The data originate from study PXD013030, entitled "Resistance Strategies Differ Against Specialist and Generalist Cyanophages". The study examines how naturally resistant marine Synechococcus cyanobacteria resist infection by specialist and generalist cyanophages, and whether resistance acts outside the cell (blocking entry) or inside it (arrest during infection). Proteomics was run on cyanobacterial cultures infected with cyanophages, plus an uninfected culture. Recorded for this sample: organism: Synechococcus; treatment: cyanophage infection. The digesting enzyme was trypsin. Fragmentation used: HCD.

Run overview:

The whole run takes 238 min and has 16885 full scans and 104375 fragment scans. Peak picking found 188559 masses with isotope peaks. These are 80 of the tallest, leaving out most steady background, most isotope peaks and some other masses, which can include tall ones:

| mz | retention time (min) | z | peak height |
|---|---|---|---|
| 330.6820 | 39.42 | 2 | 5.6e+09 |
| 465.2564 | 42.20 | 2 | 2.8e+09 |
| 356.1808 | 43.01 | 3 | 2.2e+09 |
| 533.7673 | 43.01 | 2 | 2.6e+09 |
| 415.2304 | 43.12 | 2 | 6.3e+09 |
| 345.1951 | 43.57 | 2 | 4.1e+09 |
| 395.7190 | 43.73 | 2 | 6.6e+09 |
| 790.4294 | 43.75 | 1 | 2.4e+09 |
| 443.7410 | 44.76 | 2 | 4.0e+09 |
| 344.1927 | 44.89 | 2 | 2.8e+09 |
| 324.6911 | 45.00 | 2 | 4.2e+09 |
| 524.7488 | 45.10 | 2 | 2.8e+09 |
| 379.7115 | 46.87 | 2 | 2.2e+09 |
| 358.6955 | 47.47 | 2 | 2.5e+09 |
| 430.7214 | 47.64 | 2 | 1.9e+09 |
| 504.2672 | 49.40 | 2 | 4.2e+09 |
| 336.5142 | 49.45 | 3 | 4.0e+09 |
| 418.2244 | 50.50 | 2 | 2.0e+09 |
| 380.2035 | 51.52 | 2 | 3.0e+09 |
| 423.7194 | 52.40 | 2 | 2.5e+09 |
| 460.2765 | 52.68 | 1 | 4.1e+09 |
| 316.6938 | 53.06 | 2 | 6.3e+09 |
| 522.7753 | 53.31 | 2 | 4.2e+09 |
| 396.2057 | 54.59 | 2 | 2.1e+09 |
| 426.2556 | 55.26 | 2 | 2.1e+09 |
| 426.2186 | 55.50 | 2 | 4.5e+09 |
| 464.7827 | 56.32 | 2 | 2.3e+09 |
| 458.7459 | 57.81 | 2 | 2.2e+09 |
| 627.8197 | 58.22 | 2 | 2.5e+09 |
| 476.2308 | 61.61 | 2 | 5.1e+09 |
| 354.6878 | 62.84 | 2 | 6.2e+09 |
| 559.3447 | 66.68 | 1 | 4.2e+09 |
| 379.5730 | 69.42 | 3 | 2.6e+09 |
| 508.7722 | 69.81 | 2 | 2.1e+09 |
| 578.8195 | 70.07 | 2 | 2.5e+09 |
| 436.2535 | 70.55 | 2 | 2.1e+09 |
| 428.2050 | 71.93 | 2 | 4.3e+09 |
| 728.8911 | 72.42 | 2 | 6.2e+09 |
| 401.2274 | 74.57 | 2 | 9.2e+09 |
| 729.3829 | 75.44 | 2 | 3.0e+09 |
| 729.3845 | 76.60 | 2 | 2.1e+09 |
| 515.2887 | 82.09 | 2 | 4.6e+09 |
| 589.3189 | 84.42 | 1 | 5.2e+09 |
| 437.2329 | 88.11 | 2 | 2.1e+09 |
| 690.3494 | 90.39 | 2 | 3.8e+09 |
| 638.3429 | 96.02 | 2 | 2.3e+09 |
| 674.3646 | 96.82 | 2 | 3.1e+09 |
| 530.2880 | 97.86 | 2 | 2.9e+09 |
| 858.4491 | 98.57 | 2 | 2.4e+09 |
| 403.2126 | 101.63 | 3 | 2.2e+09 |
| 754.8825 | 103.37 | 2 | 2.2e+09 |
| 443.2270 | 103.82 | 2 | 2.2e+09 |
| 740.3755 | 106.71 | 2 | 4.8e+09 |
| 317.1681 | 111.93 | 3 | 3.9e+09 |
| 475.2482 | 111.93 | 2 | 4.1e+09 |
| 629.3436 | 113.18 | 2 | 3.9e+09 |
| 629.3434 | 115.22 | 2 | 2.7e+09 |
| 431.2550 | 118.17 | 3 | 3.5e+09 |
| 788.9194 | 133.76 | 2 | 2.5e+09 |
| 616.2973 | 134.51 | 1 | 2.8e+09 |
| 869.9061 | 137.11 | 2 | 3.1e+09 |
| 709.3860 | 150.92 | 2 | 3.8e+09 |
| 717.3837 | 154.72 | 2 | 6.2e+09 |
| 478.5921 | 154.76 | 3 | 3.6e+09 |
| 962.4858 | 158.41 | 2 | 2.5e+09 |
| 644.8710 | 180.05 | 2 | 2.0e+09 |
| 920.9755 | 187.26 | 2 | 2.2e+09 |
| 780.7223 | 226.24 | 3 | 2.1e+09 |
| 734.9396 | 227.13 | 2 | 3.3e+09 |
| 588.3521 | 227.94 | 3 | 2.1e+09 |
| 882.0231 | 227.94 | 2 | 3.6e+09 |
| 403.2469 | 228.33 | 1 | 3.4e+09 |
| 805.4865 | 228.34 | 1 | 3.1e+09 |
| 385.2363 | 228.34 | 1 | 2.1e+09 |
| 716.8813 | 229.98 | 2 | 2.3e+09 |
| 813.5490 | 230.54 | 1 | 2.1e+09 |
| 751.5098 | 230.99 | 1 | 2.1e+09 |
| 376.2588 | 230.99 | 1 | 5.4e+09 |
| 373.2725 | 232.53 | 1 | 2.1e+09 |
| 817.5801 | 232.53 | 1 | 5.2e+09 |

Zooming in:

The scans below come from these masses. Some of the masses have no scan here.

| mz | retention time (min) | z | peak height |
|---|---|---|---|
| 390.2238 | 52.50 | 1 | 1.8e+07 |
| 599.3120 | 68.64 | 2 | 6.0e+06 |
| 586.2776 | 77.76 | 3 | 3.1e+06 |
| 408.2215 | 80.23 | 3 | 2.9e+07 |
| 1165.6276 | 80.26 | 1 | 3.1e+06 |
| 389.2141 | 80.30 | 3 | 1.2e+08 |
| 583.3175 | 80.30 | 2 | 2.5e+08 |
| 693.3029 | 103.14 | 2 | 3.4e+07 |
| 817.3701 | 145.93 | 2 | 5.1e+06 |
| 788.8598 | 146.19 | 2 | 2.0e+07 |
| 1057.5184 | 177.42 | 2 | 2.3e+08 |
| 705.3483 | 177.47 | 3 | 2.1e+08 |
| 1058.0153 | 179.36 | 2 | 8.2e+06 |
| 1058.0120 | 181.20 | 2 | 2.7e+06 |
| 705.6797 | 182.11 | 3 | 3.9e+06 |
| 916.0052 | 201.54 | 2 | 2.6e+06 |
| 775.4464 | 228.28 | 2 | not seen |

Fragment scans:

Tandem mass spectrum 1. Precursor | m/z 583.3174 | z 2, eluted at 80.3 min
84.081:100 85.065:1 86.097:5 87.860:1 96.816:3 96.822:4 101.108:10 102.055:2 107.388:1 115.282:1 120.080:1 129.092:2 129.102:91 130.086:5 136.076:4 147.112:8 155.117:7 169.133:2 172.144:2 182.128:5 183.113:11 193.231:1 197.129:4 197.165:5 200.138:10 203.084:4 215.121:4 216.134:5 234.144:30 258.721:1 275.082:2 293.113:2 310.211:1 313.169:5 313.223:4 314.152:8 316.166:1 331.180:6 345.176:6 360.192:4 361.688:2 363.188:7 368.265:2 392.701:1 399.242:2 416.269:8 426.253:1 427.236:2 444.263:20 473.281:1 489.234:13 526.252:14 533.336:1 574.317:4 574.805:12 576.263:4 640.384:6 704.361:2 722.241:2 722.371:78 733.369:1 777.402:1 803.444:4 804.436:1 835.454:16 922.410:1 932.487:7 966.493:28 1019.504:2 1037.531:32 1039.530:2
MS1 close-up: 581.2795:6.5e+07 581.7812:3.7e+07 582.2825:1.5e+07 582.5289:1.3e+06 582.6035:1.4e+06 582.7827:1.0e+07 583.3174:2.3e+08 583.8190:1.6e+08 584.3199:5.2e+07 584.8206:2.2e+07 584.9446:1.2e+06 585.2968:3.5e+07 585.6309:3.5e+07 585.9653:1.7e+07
Identified fragments: 84.081 Imm-K-NH3 | 129.102 y(1)-H2O | 722.371 y(6) | 1037.531 y(9) | 234.144 y(2) | 966.493 y(8) | 444.263 b(4) | 835.454 y(7) | 526.252 y(4) | 489.234 int(PVYE) | 574.805 prec-NH3^2+ | 183.113 b(2)-NH3 | 101.108 a(1) | 200.138 b(2) | 416.269 a(4) | 147.112 y(1) | 314.152 b(3)-NH3 | 363.188 y(3) | 932.487 b(8) | 345.176 y(3)-H2O | 331.180 b(3) | 640.384 b(6) | 86.097 Imm-L/I | 130.086 y(1)-NH3 | 182.128 b(2)-H2O | 216.134 y(2)-H2O | 574.317 prec-H2O^2+ | 360.192 int(PVY) | 136.076 Imm-Y | 803.444 b(7) | 197.129 int(PV) | 203.084 int(AM) | 576.263 int(PVYES) | 704.361 y(6)-H2O | 361.688 y(6)^2+ | 427.236 b(4)-NH3 | 293.113 int(YE) | 169.133 int(PV-CO) | 102.055 Imm-E | 172.144 a(2) | 426.253 b(4)-H2O | 316.166 int(AML) | 310.211 int(LPV)
Leading candidate: KAMLPVYESK (almost certain)

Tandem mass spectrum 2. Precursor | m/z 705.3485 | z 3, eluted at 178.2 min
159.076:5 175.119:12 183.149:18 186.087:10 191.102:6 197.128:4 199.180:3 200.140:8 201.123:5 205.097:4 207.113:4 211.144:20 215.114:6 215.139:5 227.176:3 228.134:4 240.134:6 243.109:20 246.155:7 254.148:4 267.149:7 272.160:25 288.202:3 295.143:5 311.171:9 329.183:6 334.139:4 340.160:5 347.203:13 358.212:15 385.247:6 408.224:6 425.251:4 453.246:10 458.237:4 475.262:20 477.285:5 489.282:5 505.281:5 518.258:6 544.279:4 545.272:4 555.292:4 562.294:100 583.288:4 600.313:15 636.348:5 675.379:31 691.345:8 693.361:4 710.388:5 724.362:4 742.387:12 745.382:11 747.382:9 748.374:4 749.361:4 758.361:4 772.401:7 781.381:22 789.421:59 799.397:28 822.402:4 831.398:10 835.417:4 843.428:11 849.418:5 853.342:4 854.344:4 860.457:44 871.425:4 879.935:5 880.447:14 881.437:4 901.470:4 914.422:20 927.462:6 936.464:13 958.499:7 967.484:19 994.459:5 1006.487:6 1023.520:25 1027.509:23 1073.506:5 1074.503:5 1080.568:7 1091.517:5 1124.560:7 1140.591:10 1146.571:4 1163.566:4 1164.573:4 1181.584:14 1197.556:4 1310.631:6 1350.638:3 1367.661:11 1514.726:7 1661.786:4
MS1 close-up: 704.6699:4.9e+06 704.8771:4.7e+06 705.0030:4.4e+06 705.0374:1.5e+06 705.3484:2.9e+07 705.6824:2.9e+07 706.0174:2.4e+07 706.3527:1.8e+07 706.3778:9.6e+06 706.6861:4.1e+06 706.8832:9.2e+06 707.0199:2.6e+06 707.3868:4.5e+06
Identified fragments: 562.294 y(5) | 789.421 y(7) | 860.457 y(8) | 675.379 y(6) | 1023.520 y(9) | 475.262 y(4) | 211.144 int(PL) | 243.109 b(3) | 183.149 int(PL-CO) | 358.212 int(PLF) | 600.313 b(6) | 1181.584 y(11) | 347.203 y(3) | 936.464 y(17)^2+ | 175.119 y(1) | 1367.661 y(13) | 843.428 y(8)-NH3 | 186.087 int(GQ) | 453.246 b(5) | 831.398 y(15)^2+ | 747.382 b(7) | 691.345 int(PLFFGE) | 200.140 int(NL-CO) | 267.149 int(FF-CO) | 772.401 y(7)-NH3 | 246.155 y(2) | 1514.726 y(14) | 1124.560 y(10) | 927.462 y(17)-H2O^2+ | 1006.487 y(9)-NH3 | 329.183 y(6)-H2O^2+ | 215.114 a(3) | 1310.631 y(12) | 1074.503 b(11)-H2O 13C | 1073.506 b(11)-H2O | 159.076 int(GT) | 295.143 int(FF) | 505.281 int(PLFF) | 201.123 int(LS) | 1091.517 b(11) | 340.160 b(4) | 425.251 a(5) | 228.134 int(NL) | 1661.786 y(15) | 1164.573 y(11)-NH3 | 545.272 y(5)-NH3 | 458.237 y(4)-NH3 | 334.139 int(FGE) | 205.097 int(FG) | 544.279 y(5)-H2O | 583.288 b(6)-NH3 | 1350.638 y(13)-NH3
Leading candidate: GGQPLFFGEGTYANLSQTAR (almost certain)

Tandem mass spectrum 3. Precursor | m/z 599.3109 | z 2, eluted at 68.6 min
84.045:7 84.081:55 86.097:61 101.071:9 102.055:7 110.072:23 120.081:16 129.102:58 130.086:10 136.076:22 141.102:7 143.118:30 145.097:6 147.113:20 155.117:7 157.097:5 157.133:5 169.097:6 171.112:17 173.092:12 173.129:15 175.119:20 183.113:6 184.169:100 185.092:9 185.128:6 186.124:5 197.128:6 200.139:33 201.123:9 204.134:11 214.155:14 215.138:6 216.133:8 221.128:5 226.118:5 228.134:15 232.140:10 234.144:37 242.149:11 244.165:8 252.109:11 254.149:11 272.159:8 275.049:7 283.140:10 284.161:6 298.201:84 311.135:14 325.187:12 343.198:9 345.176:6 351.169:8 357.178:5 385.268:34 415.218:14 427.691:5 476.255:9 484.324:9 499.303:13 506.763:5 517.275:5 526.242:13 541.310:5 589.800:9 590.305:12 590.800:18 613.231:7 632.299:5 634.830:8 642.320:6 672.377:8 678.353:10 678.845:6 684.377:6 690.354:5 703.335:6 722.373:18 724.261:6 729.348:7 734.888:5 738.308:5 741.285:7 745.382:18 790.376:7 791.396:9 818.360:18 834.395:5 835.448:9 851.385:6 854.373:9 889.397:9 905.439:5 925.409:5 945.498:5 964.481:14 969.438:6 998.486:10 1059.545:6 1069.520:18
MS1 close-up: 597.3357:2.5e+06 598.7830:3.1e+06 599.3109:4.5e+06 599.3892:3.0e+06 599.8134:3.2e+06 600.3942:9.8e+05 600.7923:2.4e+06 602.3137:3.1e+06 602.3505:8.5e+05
Compared with scan 1, the neutral mass is about 31.99 Da heavier. Shared peaks include scan 1's b(2), y(1), y(2) and y(6). Moved by the same mass: scan 1's b(4) to 476.255, b(6) to 672.377, b(8) to 964.481, y(8) to 998.486, y(9) to 1069.520.
Identified fragments: 86.097 Imm-L/I | 129.102 y(1)-H2O | 84.081 Imm-K-NH3 | 234.144 y(2) | 200.139 b(2) | 136.076 Imm-Y | 147.113 y(1) | 722.373 y(6) | 1069.520 y(9) | 590.800 prec-NH3^2+ | 964.481 b(8) | 590.305 prec-H2O^2+ | 130.086 y(1)-NH3 | 998.486 y(8) | 476.255 b(4) | 672.377 b(6) | 216.133 y(2)-H2O | 102.055 Imm-E | 84.045 Imm-E-H2O | 183.113 b(2)-NH3 | 345.176 y(3)-H2O
Leading candidate: KAM[Dioxidation]LPVYESK (highly likely)

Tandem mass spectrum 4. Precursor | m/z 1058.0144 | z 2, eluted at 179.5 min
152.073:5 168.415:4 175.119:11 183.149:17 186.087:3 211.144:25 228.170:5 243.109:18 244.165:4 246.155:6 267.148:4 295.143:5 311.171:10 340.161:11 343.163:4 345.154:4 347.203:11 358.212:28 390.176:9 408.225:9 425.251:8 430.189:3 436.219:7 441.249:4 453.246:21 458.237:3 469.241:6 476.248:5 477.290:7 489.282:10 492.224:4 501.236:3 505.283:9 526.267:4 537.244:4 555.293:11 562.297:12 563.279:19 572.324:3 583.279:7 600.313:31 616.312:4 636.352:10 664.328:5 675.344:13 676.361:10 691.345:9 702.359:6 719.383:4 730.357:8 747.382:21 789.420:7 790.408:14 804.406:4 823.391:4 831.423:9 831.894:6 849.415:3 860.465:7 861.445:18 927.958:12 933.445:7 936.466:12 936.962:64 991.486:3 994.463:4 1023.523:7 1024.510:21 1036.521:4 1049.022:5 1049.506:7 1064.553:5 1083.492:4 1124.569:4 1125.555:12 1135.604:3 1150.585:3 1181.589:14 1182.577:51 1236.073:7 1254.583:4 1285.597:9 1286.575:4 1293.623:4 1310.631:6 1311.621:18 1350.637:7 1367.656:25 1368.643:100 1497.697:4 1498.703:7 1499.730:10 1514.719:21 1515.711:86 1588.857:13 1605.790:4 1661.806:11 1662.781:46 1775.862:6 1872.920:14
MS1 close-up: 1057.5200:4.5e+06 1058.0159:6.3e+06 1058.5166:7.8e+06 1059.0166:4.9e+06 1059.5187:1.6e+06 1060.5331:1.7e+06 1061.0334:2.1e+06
Relative to scan 2, the neutral mass is about 0.99 Da heavier. Recurring here: that scan's b(3), b(4), b(5), b(6), b(7), y(1), y(2) and y(3). Shifted by that mass: scan 2's y(4) to 476.248, y(5) to 563.279, y(6) to 676.361, y(7) to 790.408, y(8) to 861.445.
Identified fragments: 1368.643 y(13) | 1515.711 y(14) | 936.962 y(17)^2+ | 1182.577 y(11) | 1662.781 y(15) | 600.313 b(6) | 358.212 int(PLF) | 211.144 int(PL) | 1024.510 y(9) | 453.246 b(5) | 747.382 b(7) | 563.279 y(5) | 1311.621 y(12) | 861.445 y(8) | 243.109 b(3) | 183.149 int(PL-CO) | 790.408 y(7) | 1872.920 y(17) | 1125.555 y(10) | 927.958 y(17)-H2O^2+ | 340.161 b(4) | 347.203 y(3) | 175.119 y(1) | 676.361 y(6) | 505.283 int(PLFF) | 691.345 int(PLFFGE) | 425.251 a(5) | 730.357 b(7)-NH3 | 436.219 b(5)-NH3 | 1350.637 y(13)-H2O | 1049.506 prec-NH3^2+ | 1498.703 y(14)-H2O 13C | 933.445 b(9) | 831.894 y(15)^2+ | 1775.862 y(16) | 246.155 y(2) | 476.248 y(4) | 295.143 int(FF) | 804.406 b(8) | 1497.697 y(14)-H2O | 1254.583 b(12) | 267.148 int(FF-CO) | 186.087 int(GQ) | 458.237 y(4)-H2O | 572.324 a(6)
Leading candidate: GGQPLFFGEGTYANLSQ[Deamidated]TAR (almost certain)

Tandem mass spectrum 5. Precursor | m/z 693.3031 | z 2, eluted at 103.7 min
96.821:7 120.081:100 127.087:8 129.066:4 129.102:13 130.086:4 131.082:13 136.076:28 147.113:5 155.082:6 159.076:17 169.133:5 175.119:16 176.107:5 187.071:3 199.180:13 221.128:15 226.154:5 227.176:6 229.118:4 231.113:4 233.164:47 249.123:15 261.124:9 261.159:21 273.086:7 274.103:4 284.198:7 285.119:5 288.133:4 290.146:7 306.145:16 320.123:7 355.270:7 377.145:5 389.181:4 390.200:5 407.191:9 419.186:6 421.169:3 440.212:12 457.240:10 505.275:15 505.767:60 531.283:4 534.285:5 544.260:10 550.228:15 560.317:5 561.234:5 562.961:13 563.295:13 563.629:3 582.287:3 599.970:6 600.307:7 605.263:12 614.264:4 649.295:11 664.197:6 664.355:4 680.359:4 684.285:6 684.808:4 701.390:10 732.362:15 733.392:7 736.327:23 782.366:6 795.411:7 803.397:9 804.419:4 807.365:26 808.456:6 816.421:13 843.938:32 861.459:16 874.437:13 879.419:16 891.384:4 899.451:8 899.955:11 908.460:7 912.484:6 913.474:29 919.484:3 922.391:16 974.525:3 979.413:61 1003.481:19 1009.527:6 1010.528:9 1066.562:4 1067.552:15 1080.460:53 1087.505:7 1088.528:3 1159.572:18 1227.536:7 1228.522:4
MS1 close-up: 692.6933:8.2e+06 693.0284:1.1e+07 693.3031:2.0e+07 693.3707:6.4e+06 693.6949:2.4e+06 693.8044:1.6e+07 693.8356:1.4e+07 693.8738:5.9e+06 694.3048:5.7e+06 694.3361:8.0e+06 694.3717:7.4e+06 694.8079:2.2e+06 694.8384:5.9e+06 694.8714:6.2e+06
Identified fragments: 120.081 Imm-F | 979.413 y(9) | 1080.460 y(10) | 807.365 y(7) | 736.327 y(6) | 159.076 b(2) | 175.119 y(1) | 922.391 y(8) | 306.145 b(3) | 550.228 y(4) | 131.082 a(2) | 605.263 y(11)-H2O^2+ | 649.295 y(5) | 407.191 b(4) | 290.146 y(2) | 1227.536 y(11) | 419.186 y(3) | 561.234 b(6)-H2O | 389.181 b(4)-H2O | 614.264 y(11)^2+ | 288.133 b(3)-H2O | 274.103 int(TGD) | 421.169 int(FTGD)
Leading candidate: SAFTGDASVMEDR (almost certain)

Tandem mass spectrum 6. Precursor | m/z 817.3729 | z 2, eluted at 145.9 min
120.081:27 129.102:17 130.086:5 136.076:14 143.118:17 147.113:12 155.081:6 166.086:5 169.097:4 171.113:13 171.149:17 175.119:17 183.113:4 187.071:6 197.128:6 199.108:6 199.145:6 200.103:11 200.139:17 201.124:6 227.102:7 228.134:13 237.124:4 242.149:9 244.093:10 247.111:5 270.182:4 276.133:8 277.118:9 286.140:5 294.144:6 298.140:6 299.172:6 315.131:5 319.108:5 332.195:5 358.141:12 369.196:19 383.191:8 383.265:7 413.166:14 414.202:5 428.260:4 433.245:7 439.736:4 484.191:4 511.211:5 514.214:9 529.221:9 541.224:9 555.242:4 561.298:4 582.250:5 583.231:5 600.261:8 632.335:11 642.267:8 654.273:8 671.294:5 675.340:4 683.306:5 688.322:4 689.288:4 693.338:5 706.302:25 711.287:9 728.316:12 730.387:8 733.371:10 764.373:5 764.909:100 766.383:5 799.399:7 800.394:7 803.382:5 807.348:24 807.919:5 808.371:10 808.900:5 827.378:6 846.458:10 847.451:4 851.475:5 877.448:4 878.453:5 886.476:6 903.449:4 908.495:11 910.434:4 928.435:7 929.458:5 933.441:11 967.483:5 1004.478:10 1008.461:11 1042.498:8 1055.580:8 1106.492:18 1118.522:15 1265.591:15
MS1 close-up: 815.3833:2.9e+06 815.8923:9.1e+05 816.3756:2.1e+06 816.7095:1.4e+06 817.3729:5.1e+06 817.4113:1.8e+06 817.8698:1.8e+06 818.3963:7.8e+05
Identified fragments: 120.081 Imm-F | 706.302 y(6) | 807.348 y(7) | 200.139 a(2) | 413.166 int(PEAD) | 228.134 b(2) | 728.316 b(8) | 200.103 int(AAG) | 808.371 prec-H2O^2+ | 529.221 b(5) | 277.118 y(2)-NH3 | 541.224 int(PEADQ) | 600.261 b(6) | 276.133 y(2)-H2O | 928.435 b(10) | 298.140 int(PEA) | 294.144 y(2) | 827.378 b(9) | 299.172 b(3) | 315.131 int(ADQ) | 582.250 b(6)-H2O | 414.202 b(4) | 671.294 b(7) | 511.211 b(5)-H2O | 166.086 y(1) | 689.288 y(6)-NH3 | 910.434 b(10)-H2O
Leading candidate: [Carbamidomethyl]-GIADDAAGVTPEADQF (about even); GIAD[Carbamidomethyl]DAAGVTPEADQF (less likely)
Same sequence; the site is what is uncertain.

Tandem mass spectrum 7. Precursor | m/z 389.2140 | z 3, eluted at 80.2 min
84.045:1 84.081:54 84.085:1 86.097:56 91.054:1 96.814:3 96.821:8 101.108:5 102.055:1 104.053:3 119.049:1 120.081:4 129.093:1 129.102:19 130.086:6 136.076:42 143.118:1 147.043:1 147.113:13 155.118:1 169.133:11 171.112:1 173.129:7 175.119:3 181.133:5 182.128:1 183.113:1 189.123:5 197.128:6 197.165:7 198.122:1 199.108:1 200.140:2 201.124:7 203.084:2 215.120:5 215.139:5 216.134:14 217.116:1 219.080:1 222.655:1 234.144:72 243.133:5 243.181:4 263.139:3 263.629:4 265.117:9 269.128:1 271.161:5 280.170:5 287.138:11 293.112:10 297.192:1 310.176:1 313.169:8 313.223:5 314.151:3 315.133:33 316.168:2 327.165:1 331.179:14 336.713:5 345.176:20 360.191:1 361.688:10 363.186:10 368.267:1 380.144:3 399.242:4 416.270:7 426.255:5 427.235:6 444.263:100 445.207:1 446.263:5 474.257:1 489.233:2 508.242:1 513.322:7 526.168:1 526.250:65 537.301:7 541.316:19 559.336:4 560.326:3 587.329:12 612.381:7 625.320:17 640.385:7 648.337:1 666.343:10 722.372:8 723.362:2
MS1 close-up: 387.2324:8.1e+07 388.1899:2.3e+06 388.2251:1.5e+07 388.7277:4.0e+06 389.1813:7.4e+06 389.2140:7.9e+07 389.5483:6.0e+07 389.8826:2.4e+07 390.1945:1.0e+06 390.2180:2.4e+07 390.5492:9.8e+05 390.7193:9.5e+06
The same neutral mass as scan 1, in a different charge state and at about the same time. Shared peaks include scan 1's b(4), b(6), y(1), y(2), y(3), y(4), y(6) and y(6)^2+.
Identified fragments: 444.263 b(4) | 234.144 y(2) | 526.250 y(4) | 86.097 Imm-L/I | 84.081 Imm-K-NH3 | 136.076 Imm-Y | 345.176 y(3)-H2O | 541.316 b(5) | 129.102 y(1)-H2O | 625.320 y(5) | 216.134 y(2)-H2O | 331.179 b(3) | 147.113 y(1) | 169.133 int(PV-CO) | 363.186 y(3) | 361.688 y(6)^2+ | 293.112 int(YE) | 265.117 int(YE-CO) | 722.372 y(6) | 416.270 a(4) | 513.322 a(5) | 640.385 b(6) | 130.086 y(1)-NH3 | 197.128 int(PV) | 427.235 b(4)-NH3 | 426.255 b(4)-H2O | 101.108 a(1) | 271.161 b(5)^2+ | 263.629 y(4)^2+ | 263.139 int(VY) | 104.053 Imm-M | 380.144 int(YES) | 314.151 b(3)-NH3 | 200.140 b(2) | 316.168 int(AML) | 489.233 int(PVYE) | 203.084 int(AM) | 102.055 Imm-E | 360.191 int(PVY) | 84.045 Imm-E-H2O | 183.113 b(2)-NH3 | 508.242 y(4)-H2O | 182.128 b(2)-H2O | 217.116 y(2)-NH3
Leading candidate: KAMLPVYESK (almost certain)

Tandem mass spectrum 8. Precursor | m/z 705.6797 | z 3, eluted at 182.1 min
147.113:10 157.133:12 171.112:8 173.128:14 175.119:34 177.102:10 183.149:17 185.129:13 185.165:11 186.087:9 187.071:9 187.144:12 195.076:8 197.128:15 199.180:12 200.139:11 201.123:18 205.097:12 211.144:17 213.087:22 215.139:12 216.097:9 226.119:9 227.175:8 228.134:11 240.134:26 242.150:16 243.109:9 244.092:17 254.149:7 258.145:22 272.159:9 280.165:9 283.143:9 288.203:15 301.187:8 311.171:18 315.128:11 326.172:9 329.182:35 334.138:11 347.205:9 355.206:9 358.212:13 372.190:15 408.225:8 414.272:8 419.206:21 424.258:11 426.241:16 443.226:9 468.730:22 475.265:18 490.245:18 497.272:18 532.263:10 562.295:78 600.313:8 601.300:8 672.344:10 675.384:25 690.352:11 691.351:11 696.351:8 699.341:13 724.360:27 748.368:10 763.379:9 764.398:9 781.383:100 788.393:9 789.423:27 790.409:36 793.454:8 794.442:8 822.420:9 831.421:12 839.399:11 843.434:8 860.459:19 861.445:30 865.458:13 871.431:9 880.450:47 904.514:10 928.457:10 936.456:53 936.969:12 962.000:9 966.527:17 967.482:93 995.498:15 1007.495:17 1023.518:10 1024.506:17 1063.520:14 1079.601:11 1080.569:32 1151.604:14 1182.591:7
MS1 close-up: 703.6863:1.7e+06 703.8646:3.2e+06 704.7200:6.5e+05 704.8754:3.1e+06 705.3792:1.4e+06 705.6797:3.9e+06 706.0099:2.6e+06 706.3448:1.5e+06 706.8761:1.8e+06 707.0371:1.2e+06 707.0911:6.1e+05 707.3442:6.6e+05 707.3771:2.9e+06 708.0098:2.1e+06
The same neutral mass as scan 4, in a different charge state, but 3 min later. A modification may sit on another residue here, which would move the fragments between the two sites. The peaks in common include that scan's b(6), y(1), y(3), y(7), y(8), y(9), y(11) and y(17)^2+.
Identified fragments: 562.295 y(5) | 790.409 y(7) | 329.182 y(6)-H2O^2+ | 175.119 y(1) | 861.445 y(8) | 675.384 y(6) | 475.265 y(4) | 244.092 int(GEG) | 1024.506 y(9) | 1007.495 y(9)-NH3 | 358.212 int(PLF) | 936.969 y(17)^2+ | 334.138 int(FGE) | 691.351 int(PLFFGE) | 928.457 y(17)-NH3^2+ | 243.109 b(3) | 347.205 y(3) | 283.143 int(GQP) | 600.313 b(6) | 843.434 y(8)-H2O | 1182.591 y(11)
Leading candidate: GGQPLFFGEGTYAN[Deamidated]LSQTAR (about even); GGQ[Deamidated]PLFFGEGTYANLSQTAR (less likely); GGQPLFFGEGTYANLSQTAR at M+1 (less likely)

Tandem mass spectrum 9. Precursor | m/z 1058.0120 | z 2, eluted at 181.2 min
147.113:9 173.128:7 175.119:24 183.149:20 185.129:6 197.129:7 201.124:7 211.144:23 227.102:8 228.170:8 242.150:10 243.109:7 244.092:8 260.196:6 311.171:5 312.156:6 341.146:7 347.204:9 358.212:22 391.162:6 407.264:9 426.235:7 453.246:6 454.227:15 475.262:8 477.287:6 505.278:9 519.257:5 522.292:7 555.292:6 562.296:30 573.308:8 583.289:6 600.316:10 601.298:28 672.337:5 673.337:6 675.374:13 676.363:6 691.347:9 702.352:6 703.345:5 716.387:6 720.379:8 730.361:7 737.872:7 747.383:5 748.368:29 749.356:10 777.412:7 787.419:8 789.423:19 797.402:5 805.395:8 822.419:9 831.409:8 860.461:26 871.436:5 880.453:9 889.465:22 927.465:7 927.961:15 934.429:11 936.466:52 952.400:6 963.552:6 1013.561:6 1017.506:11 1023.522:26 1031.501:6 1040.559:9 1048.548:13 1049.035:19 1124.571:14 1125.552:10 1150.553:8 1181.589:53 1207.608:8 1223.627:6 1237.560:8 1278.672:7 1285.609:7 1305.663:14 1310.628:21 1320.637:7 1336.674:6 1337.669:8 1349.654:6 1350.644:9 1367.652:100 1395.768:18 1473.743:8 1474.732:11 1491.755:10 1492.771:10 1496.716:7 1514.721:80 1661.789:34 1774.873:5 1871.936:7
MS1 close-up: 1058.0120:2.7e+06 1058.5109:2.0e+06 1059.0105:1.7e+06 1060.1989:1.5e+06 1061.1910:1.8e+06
Against scan 2, the neutral mass is about 0.99 Da heavier. The peaks in common include scan 2's y(10), y(11), y(12), y(13), y(14), y(15), y(15)^2+ and y(17)^2+. Shifted by that mass: scan 2's b(3) to 244.092, b(4) to 341.146, b(5) to 454.227, b(6) to 601.298, b(7) to 748.368.
Identified fragments: 1367.652 y(13) | 1514.721 y(14) | 1181.589 y(11) | 936.466 y(17)^2+ | 1661.789 y(15) | 562.296 y(5) | 748.368 b(7) | 601.298 b(6) | 1023.522 y(9) | 860.461 y(8) | 175.119 y(1) | 211.144 int(PL) | 358.212 int(PLF) | 1310.628 y(12) | 183.149 int(PL-CO) | 789.423 y(7) | 454.227 b(5) | 927.961 y(17)-NH3^2+ | 1124.571 y(10) | 675.374 y(6) | 934.429 b(9) | 749.356 y(14)-NH3^2+ | 691.347 int(PLFFGE) | 347.204 y(3) | 1350.644 y(13)-NH3 | 505.278 int(PLFF) | 831.409 y(15)^2+ | 1237.560 b(12)-H2O | 227.102 int(Q[Deamidated]P) | 475.262 y(4) | 244.092 b(3) | 805.395 b(8) | 927.465 y(17)-H2O^2+ | 1871.936 y(17) | 201.124 int(LS) | 1496.716 y(14)-H2O | 341.146 b(4) | 730.361 b(7)-H2O | 426.235 a(5) | 173.128 int(LS-CO) | 1349.654 y(13)-H2O | 391.162 int(FGEG) | 583.289 b(6)-H2O | 1774.873 y(16)
Leading candidate: GGQ[Deamidated]PLFFGEGTYANLSQTAR (highly likely)

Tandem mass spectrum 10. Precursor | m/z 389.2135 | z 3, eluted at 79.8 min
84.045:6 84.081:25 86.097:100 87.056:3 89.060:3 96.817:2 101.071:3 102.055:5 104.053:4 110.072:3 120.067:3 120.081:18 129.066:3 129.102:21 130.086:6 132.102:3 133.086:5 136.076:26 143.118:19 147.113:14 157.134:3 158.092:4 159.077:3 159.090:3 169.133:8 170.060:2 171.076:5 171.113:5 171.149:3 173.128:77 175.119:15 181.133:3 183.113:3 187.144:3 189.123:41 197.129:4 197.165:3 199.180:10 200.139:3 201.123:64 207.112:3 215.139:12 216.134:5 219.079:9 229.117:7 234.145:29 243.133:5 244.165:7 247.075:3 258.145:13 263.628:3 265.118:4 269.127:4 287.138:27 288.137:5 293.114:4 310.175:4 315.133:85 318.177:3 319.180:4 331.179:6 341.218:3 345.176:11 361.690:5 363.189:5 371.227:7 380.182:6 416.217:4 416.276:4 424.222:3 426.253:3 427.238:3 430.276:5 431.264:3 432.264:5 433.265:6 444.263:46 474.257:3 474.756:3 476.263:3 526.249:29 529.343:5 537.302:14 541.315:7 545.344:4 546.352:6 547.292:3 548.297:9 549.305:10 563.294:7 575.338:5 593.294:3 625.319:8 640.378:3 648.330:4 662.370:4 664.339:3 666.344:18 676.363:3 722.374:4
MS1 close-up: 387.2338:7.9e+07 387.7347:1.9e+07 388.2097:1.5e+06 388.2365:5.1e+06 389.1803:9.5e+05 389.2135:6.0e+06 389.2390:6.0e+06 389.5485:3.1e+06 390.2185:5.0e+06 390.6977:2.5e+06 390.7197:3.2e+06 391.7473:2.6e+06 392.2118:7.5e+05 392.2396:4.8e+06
Same precursor as scan 7 and at about the same time. Shared peaks include scan 7's y(1), y(2), y(3), y(4), y(4)^2+, y(5), y(6) and y(6)^2+.
Identified fragments: 86.097 Imm-L/I | 444.263 b(4) | 526.249 y(4) | 234.145 y(2) | 136.076 Imm-Y | 84.081 Imm-K-NH3 | 129.102 y(1)-H2O | 147.113 y(1) | 345.176 y(3)-H2O | 625.319 y(5) | 541.315 b(5) | 331.179 b(3) | 130.086 y(1)-NH3 | 84.045 Imm-E-H2O | 361.690 y(6)^2+ | 216.134 y(2)-H2O | 102.055 Imm-E | 363.189 y(3) | 104.053 Imm-M | 722.374 y(6) | 183.113 b(2)-NH3 | 640.378 b(6) | 263.628 y(4)^2+ | 427.238 b(4)-NH3 | 200.139 b(2) | 426.253 b(4)-H2O
Leading candidate: KAMLPVYESK (almost certain)

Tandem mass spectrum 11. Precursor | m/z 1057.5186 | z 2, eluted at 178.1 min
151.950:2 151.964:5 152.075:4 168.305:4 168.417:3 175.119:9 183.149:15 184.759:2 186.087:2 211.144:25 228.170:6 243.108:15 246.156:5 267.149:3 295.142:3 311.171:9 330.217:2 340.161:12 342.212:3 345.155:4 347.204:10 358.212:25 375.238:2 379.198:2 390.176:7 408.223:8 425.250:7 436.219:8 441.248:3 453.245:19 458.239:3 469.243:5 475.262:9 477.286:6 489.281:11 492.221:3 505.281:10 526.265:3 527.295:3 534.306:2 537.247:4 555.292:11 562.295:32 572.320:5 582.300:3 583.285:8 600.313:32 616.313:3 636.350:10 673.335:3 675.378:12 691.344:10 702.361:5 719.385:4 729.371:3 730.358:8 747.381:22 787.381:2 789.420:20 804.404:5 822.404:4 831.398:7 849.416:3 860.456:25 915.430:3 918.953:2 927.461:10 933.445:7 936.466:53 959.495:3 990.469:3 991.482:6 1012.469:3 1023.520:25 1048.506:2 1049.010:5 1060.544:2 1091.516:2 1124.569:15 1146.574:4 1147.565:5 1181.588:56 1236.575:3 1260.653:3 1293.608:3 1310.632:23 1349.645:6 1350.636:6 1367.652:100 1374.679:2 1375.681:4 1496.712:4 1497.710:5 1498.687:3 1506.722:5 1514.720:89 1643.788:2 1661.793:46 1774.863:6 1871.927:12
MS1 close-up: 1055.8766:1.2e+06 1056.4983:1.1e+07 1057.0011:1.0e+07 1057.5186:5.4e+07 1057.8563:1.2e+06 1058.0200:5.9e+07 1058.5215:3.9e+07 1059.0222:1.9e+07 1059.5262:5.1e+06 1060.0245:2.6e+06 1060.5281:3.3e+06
The same neutral mass as scan 2, in a different charge state and at about the same time. Recurring here: that scan's y(10), y(11), y(12), y(13), y(14), y(15), y(15)^2+ and y(17)^2+.
Identified fragments: 1367.652 y(13) | 1514.720 y(14) | 1181.588 y(11) | 936.466 y(17)^2+ | 1661.793 y(15) | 600.313 b(6) | 562.295 y(5) | 860.456 y(8) | 358.212 int(PLF) | 211.144 int(PL) | 1023.520 y(9) | 1310.632 y(12) | 747.381 b(7) | 789.420 y(7) | 453.245 b(5) | 183.149 int(PL-CO) | 243.108 b(3) | 1124.569 y(10) | 675.378 y(6) | 1871.927 y(17) | 340.161 b(4) | 927.461 y(17)-H2O^2+ | 505.281 int(PLFF) | 691.344 int(PLFFGE) | 347.204 y(3) | 175.119 y(1) | 475.262 y(4) | 436.219 b(5)-NH3 | 583.285 b(6)-NH3 | 730.358 b(7)-NH3 | 831.398 y(15)^2+ | 933.445 b(9) | 425.250 a(5) | 1350.636 y(13)-NH3 | 1349.645 y(13)-H2O | 1774.863 y(16) | 991.482 y(18)-H2O^2+ | 246.156 y(2) | 572.320 a(6) | 1049.010 prec-NH3^2+ | 1497.710 y(14)-H2O 13C | 804.404 b(8) | 719.385 a(7) | 1496.712 y(14)-H2O | 458.239 y(4)-NH3 | 729.371 b(7)-H2O | 1293.608 y(12)-NH3 | 990.469 b(10) | 1236.575 b(12)-H2O | 295.142 int(FF) | 915.430 b(9)-H2O | 582.300 b(6)-H2O | 267.149 int(FF-CO) | 186.087 int(GQ) | 1048.506 prec-H2O^2+ | 1091.516 b(11) | 1643.788 y(15)-H2O | 787.381 b(8)-NH3
Leading candidate: GGQPLFFGEGTYANLSQTAR (almost certain)

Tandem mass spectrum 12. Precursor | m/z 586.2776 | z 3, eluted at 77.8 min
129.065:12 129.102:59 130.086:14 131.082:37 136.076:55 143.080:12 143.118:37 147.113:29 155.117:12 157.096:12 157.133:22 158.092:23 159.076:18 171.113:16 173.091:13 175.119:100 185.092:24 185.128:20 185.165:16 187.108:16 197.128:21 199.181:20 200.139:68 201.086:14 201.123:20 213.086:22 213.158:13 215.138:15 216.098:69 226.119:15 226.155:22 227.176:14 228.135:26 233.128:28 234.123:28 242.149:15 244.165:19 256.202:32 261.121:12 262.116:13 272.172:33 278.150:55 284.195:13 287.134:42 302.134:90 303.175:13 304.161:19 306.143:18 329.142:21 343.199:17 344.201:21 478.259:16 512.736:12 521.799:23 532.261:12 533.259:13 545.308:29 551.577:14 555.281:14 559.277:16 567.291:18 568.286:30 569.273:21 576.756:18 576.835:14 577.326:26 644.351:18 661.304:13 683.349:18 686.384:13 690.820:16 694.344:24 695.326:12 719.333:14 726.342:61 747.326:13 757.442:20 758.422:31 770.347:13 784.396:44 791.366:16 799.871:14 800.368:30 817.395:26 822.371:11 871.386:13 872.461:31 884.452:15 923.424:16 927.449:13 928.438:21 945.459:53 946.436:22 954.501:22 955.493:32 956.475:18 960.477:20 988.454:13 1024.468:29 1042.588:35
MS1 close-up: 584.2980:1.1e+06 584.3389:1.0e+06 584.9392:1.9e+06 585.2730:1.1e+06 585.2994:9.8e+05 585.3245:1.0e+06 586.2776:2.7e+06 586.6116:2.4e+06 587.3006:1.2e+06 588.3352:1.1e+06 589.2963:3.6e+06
Identified fragments: 175.119 y(1) | 726.342 y(12)^2+ | 278.150 a(2) | 131.082 a(1) | 1024.468 y(8) | 694.344 y(12)-CH4SO^2+ | 158.092 y(1)-NH3 | 159.076 b(1) | 306.143 b(2) | 923.424 y(7) | 791.366 y(13)-NH3^2+ | 690.820 y(11)^2+ | 799.871 y(13)^2+ | 512.736 y(8)^2+ | 822.371 y(6)
Leading candidate: [Carbamidomethyl]-TFAEQVTTEEM[Oxidation]NKR (highly likely)

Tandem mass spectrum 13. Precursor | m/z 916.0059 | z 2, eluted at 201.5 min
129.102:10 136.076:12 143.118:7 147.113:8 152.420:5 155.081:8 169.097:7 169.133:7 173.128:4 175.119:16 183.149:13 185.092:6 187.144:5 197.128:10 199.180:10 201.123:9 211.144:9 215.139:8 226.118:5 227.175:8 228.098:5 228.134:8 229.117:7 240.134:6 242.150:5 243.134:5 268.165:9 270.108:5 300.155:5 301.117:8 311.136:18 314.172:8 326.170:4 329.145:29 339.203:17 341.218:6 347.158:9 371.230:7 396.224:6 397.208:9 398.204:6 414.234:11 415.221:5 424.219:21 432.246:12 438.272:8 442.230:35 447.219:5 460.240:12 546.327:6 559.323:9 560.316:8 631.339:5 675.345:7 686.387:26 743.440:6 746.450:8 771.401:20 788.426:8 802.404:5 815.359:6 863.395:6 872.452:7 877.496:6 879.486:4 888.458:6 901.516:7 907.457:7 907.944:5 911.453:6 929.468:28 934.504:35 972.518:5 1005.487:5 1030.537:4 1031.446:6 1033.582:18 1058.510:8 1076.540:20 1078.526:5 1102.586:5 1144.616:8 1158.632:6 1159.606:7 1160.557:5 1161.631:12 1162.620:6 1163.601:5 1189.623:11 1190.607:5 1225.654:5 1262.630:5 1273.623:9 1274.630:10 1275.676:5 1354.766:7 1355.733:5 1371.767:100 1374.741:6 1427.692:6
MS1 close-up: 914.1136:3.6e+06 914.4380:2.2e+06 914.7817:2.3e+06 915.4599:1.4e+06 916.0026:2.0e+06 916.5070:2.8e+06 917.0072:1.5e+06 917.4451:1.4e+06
Identified fragments: 1371.767 y(13) | 442.230 b(5)-H2O | 934.504 y(9) | 329.145 b(4)-H2O | 686.387 y(13)^2+ | 1033.582 y(10) | 339.203 int(PLQ) | 432.246 a(5) | 1161.631 y(11) | 460.240 b(5) | 129.102 y(1)-H2O | 347.158 b(4) | 746.450 y(7) | 147.113 y(1) | 1144.616 y(11)-NH3 | 438.272 int(PLQV) | 546.327 y(5) | 877.496 y(8) | 341.218 int(LQV) | 228.098 b(3)-H2O | 879.486 b(9)-H2O
Leading candidate: SGTTLPLQVGMSLTANIK (almost certain)

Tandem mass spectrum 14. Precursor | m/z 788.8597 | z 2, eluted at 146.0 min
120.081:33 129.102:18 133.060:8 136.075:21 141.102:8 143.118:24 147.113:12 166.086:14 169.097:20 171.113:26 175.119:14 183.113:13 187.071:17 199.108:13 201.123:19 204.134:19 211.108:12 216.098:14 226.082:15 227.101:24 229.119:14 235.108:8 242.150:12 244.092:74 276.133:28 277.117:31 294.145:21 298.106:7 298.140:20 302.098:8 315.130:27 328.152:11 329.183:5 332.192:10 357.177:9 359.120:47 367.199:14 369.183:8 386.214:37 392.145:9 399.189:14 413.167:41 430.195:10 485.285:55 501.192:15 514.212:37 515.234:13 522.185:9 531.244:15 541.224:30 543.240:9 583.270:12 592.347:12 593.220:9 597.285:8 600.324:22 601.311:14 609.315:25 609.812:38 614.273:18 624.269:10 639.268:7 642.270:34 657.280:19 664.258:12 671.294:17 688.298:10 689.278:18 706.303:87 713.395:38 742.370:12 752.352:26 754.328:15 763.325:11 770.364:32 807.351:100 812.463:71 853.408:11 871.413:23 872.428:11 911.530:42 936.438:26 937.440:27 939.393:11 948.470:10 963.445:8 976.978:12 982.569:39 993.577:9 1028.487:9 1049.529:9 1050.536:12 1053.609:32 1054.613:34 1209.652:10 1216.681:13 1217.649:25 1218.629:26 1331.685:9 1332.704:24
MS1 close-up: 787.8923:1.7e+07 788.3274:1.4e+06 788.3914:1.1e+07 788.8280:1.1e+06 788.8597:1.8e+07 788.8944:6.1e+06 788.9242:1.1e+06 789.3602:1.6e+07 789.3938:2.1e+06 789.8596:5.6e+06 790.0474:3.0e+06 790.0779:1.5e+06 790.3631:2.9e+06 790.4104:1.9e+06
Identified fragments: 807.351 y(7) | 706.303 y(6) | 413.167 int(PEAD) | 120.081 Imm-F | 770.364 b(9) | 277.117 y(2)-NH3 | 541.224 int(PEADQ) | 276.133 y(2)-H2O | 315.130 int(ADQ) | 752.352 b(9)-H2O | 171.113 b(2) | 143.118 a(2) | 871.413 b(10) | 294.145 y(2) | 298.140 int(PEA) | 689.278 y(6)-NH3 | 614.273 b(7) | 671.294 b(8) | 399.189 int(TPEA) | 166.086 y(1) | 742.370 a(9) | 242.150 b(3) | 853.408 b(10)-H2O | 328.152 int(TPE) | 688.298 y(6)-H2O | 543.240 b(6) | 392.145 y(3)-NH3 | 357.177 b(4) | 302.098 int(ADD) | 963.445 y(9) | 329.183 a(4)
Leading candidate: GIADDAAGVTPEADQF (almost certain)
Probably mixed in: NEDYAAVVIDVPNR [z=2] - 175.119 y(1) | 244.092 b(2) | 359.120 b(3) | 386.214 y(3) | 485.285 y(4) | 522.185 b(4) | 593.220 b(5) | 664.258 b(6) | 713.395 y(6) | 763.325 b(7) | 812.463 y(7) | 911.530 y(8) | 982.569 y(9) | 1053.609 y(10) | 1331.685 y(12)

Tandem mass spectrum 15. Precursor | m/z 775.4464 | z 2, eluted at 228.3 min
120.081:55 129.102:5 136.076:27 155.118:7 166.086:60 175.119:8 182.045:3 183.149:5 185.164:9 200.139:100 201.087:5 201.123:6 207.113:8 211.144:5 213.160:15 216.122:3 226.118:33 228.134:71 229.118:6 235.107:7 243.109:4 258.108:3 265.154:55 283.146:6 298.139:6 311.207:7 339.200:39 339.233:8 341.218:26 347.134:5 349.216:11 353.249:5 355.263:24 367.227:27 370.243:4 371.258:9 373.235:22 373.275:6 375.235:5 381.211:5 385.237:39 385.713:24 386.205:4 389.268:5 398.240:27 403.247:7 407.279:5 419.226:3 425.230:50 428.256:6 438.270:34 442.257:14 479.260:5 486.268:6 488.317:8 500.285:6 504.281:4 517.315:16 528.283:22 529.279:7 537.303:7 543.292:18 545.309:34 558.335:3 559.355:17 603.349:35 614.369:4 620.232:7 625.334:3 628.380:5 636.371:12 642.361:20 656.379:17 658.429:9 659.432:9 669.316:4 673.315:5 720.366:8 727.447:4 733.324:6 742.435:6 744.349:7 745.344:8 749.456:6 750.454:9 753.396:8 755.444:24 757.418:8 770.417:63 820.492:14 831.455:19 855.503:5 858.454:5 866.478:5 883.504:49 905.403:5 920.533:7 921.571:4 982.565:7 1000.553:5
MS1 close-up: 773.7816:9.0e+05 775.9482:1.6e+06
Identified fragments: no ion series assigned
Leading candidate: unidentified

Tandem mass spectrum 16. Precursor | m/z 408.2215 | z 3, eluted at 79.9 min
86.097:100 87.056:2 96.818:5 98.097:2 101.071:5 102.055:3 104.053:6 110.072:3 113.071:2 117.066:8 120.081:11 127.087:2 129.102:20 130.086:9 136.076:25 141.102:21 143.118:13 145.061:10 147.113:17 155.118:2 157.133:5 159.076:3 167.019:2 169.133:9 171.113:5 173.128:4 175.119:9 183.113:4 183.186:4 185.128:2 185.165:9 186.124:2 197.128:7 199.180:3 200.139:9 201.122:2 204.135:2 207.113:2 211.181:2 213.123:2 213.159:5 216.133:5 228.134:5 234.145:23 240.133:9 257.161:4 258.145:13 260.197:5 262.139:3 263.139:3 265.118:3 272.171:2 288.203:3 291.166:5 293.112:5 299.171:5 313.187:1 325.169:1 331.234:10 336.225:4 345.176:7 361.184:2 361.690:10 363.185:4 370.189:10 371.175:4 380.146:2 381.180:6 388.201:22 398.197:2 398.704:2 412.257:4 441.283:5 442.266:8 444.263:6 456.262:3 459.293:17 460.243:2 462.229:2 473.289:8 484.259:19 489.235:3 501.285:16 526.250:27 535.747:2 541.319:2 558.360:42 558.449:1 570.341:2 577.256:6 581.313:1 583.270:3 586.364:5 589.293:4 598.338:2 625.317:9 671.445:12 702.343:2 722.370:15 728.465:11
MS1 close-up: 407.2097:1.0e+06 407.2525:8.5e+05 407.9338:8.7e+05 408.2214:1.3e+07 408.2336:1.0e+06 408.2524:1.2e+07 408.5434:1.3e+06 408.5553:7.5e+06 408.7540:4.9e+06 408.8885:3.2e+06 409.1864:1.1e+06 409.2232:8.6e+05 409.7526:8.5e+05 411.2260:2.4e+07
Against scan 1, the neutral mass is about 57.02 Da heavier. The peaks in common include that scan's y(1), y(2), y(3), y(4), y(6) and y(6)^2+. Shifted by that mass: that scan's b(2) to 257.161, b(3) to 388.201, b(4) to 501.285.
Identified fragments: 86.097 Imm-L/I | 526.250 y(4) | 136.076 Imm-Y | 234.145 y(2) | 388.201 b(3) | 129.102 y(1)-H2O | 484.259 b(4)-NH3 | 147.113 y(1) | 501.285 b(4) | 722.370 y(6) | 120.081 b(2)-H2O^2+ | 370.189 b(3)-H2O | 361.690 y(6)^2+ | 240.133 b(2)-NH3 | 130.086 y(1)-NH3 | 169.133 int(PV-CO) | 625.317 y(5) | 473.289 a(4) | 197.128 int(PV) | 345.176 y(3)-H2O | 104.053 Imm-M | 216.133 y(2)-H2O | 293.112 int(YE) | 363.185 y(3) | 371.175 b(3)-NH3 | 257.161 b(2) | 265.118 int(YE-CO) | 102.055 Imm-E | 263.139 int(VY) | 489.235 int(PVYE) | 598.338 b(5) | 186.124 b(1) | 380.146 int(YES) | 570.341 a(5) | 581.313 b(5)-NH3
Leading candidate: [Carbamidomethyl]-KAMLPVYESK (more likely than not); K[Carbamidomethyl]AMLPVYESK (less likely)
Same sequence; the site is what is uncertain.

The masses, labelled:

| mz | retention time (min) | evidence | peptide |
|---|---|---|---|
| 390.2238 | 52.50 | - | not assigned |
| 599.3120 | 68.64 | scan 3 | KAM[Dioxidation]LPVYESK |
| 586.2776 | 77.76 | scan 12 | [Carbamidomethyl]-TFAEQVTTEEM[Oxidation]NKR |
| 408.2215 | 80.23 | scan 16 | [Carbamidomethyl]-KAMLPVYESK (uncertain) |
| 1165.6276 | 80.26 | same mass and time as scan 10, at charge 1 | KAMLPVYESK |
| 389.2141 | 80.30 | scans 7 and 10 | KAMLPVYESK |
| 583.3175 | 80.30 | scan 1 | KAMLPVYESK |
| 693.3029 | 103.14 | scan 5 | SAFTGDASVMEDR |
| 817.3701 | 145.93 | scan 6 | [Carbamidomethyl]-GIADDAAGVTPEADQF (only a guess) |
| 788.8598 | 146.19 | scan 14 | GIADDAAGVTPEADQF |
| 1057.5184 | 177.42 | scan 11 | GGQPLFFGEGTYANLSQTAR |
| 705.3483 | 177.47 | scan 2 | GGQPLFFGEGTYANLSQTAR |
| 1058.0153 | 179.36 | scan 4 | GGQPLFFGEGTYANLSQ[Deamidated]TAR |
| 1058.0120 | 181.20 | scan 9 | GGQ[Deamidated]PLFFGEGTYANLSQTAR |
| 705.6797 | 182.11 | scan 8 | GGQPLFFGEGTYAN[Deamidated]LSQTAR (modification uncertain) |
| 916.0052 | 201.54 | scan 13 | SGTTLPLQVGMSLTANIK |
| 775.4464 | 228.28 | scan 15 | not assigned |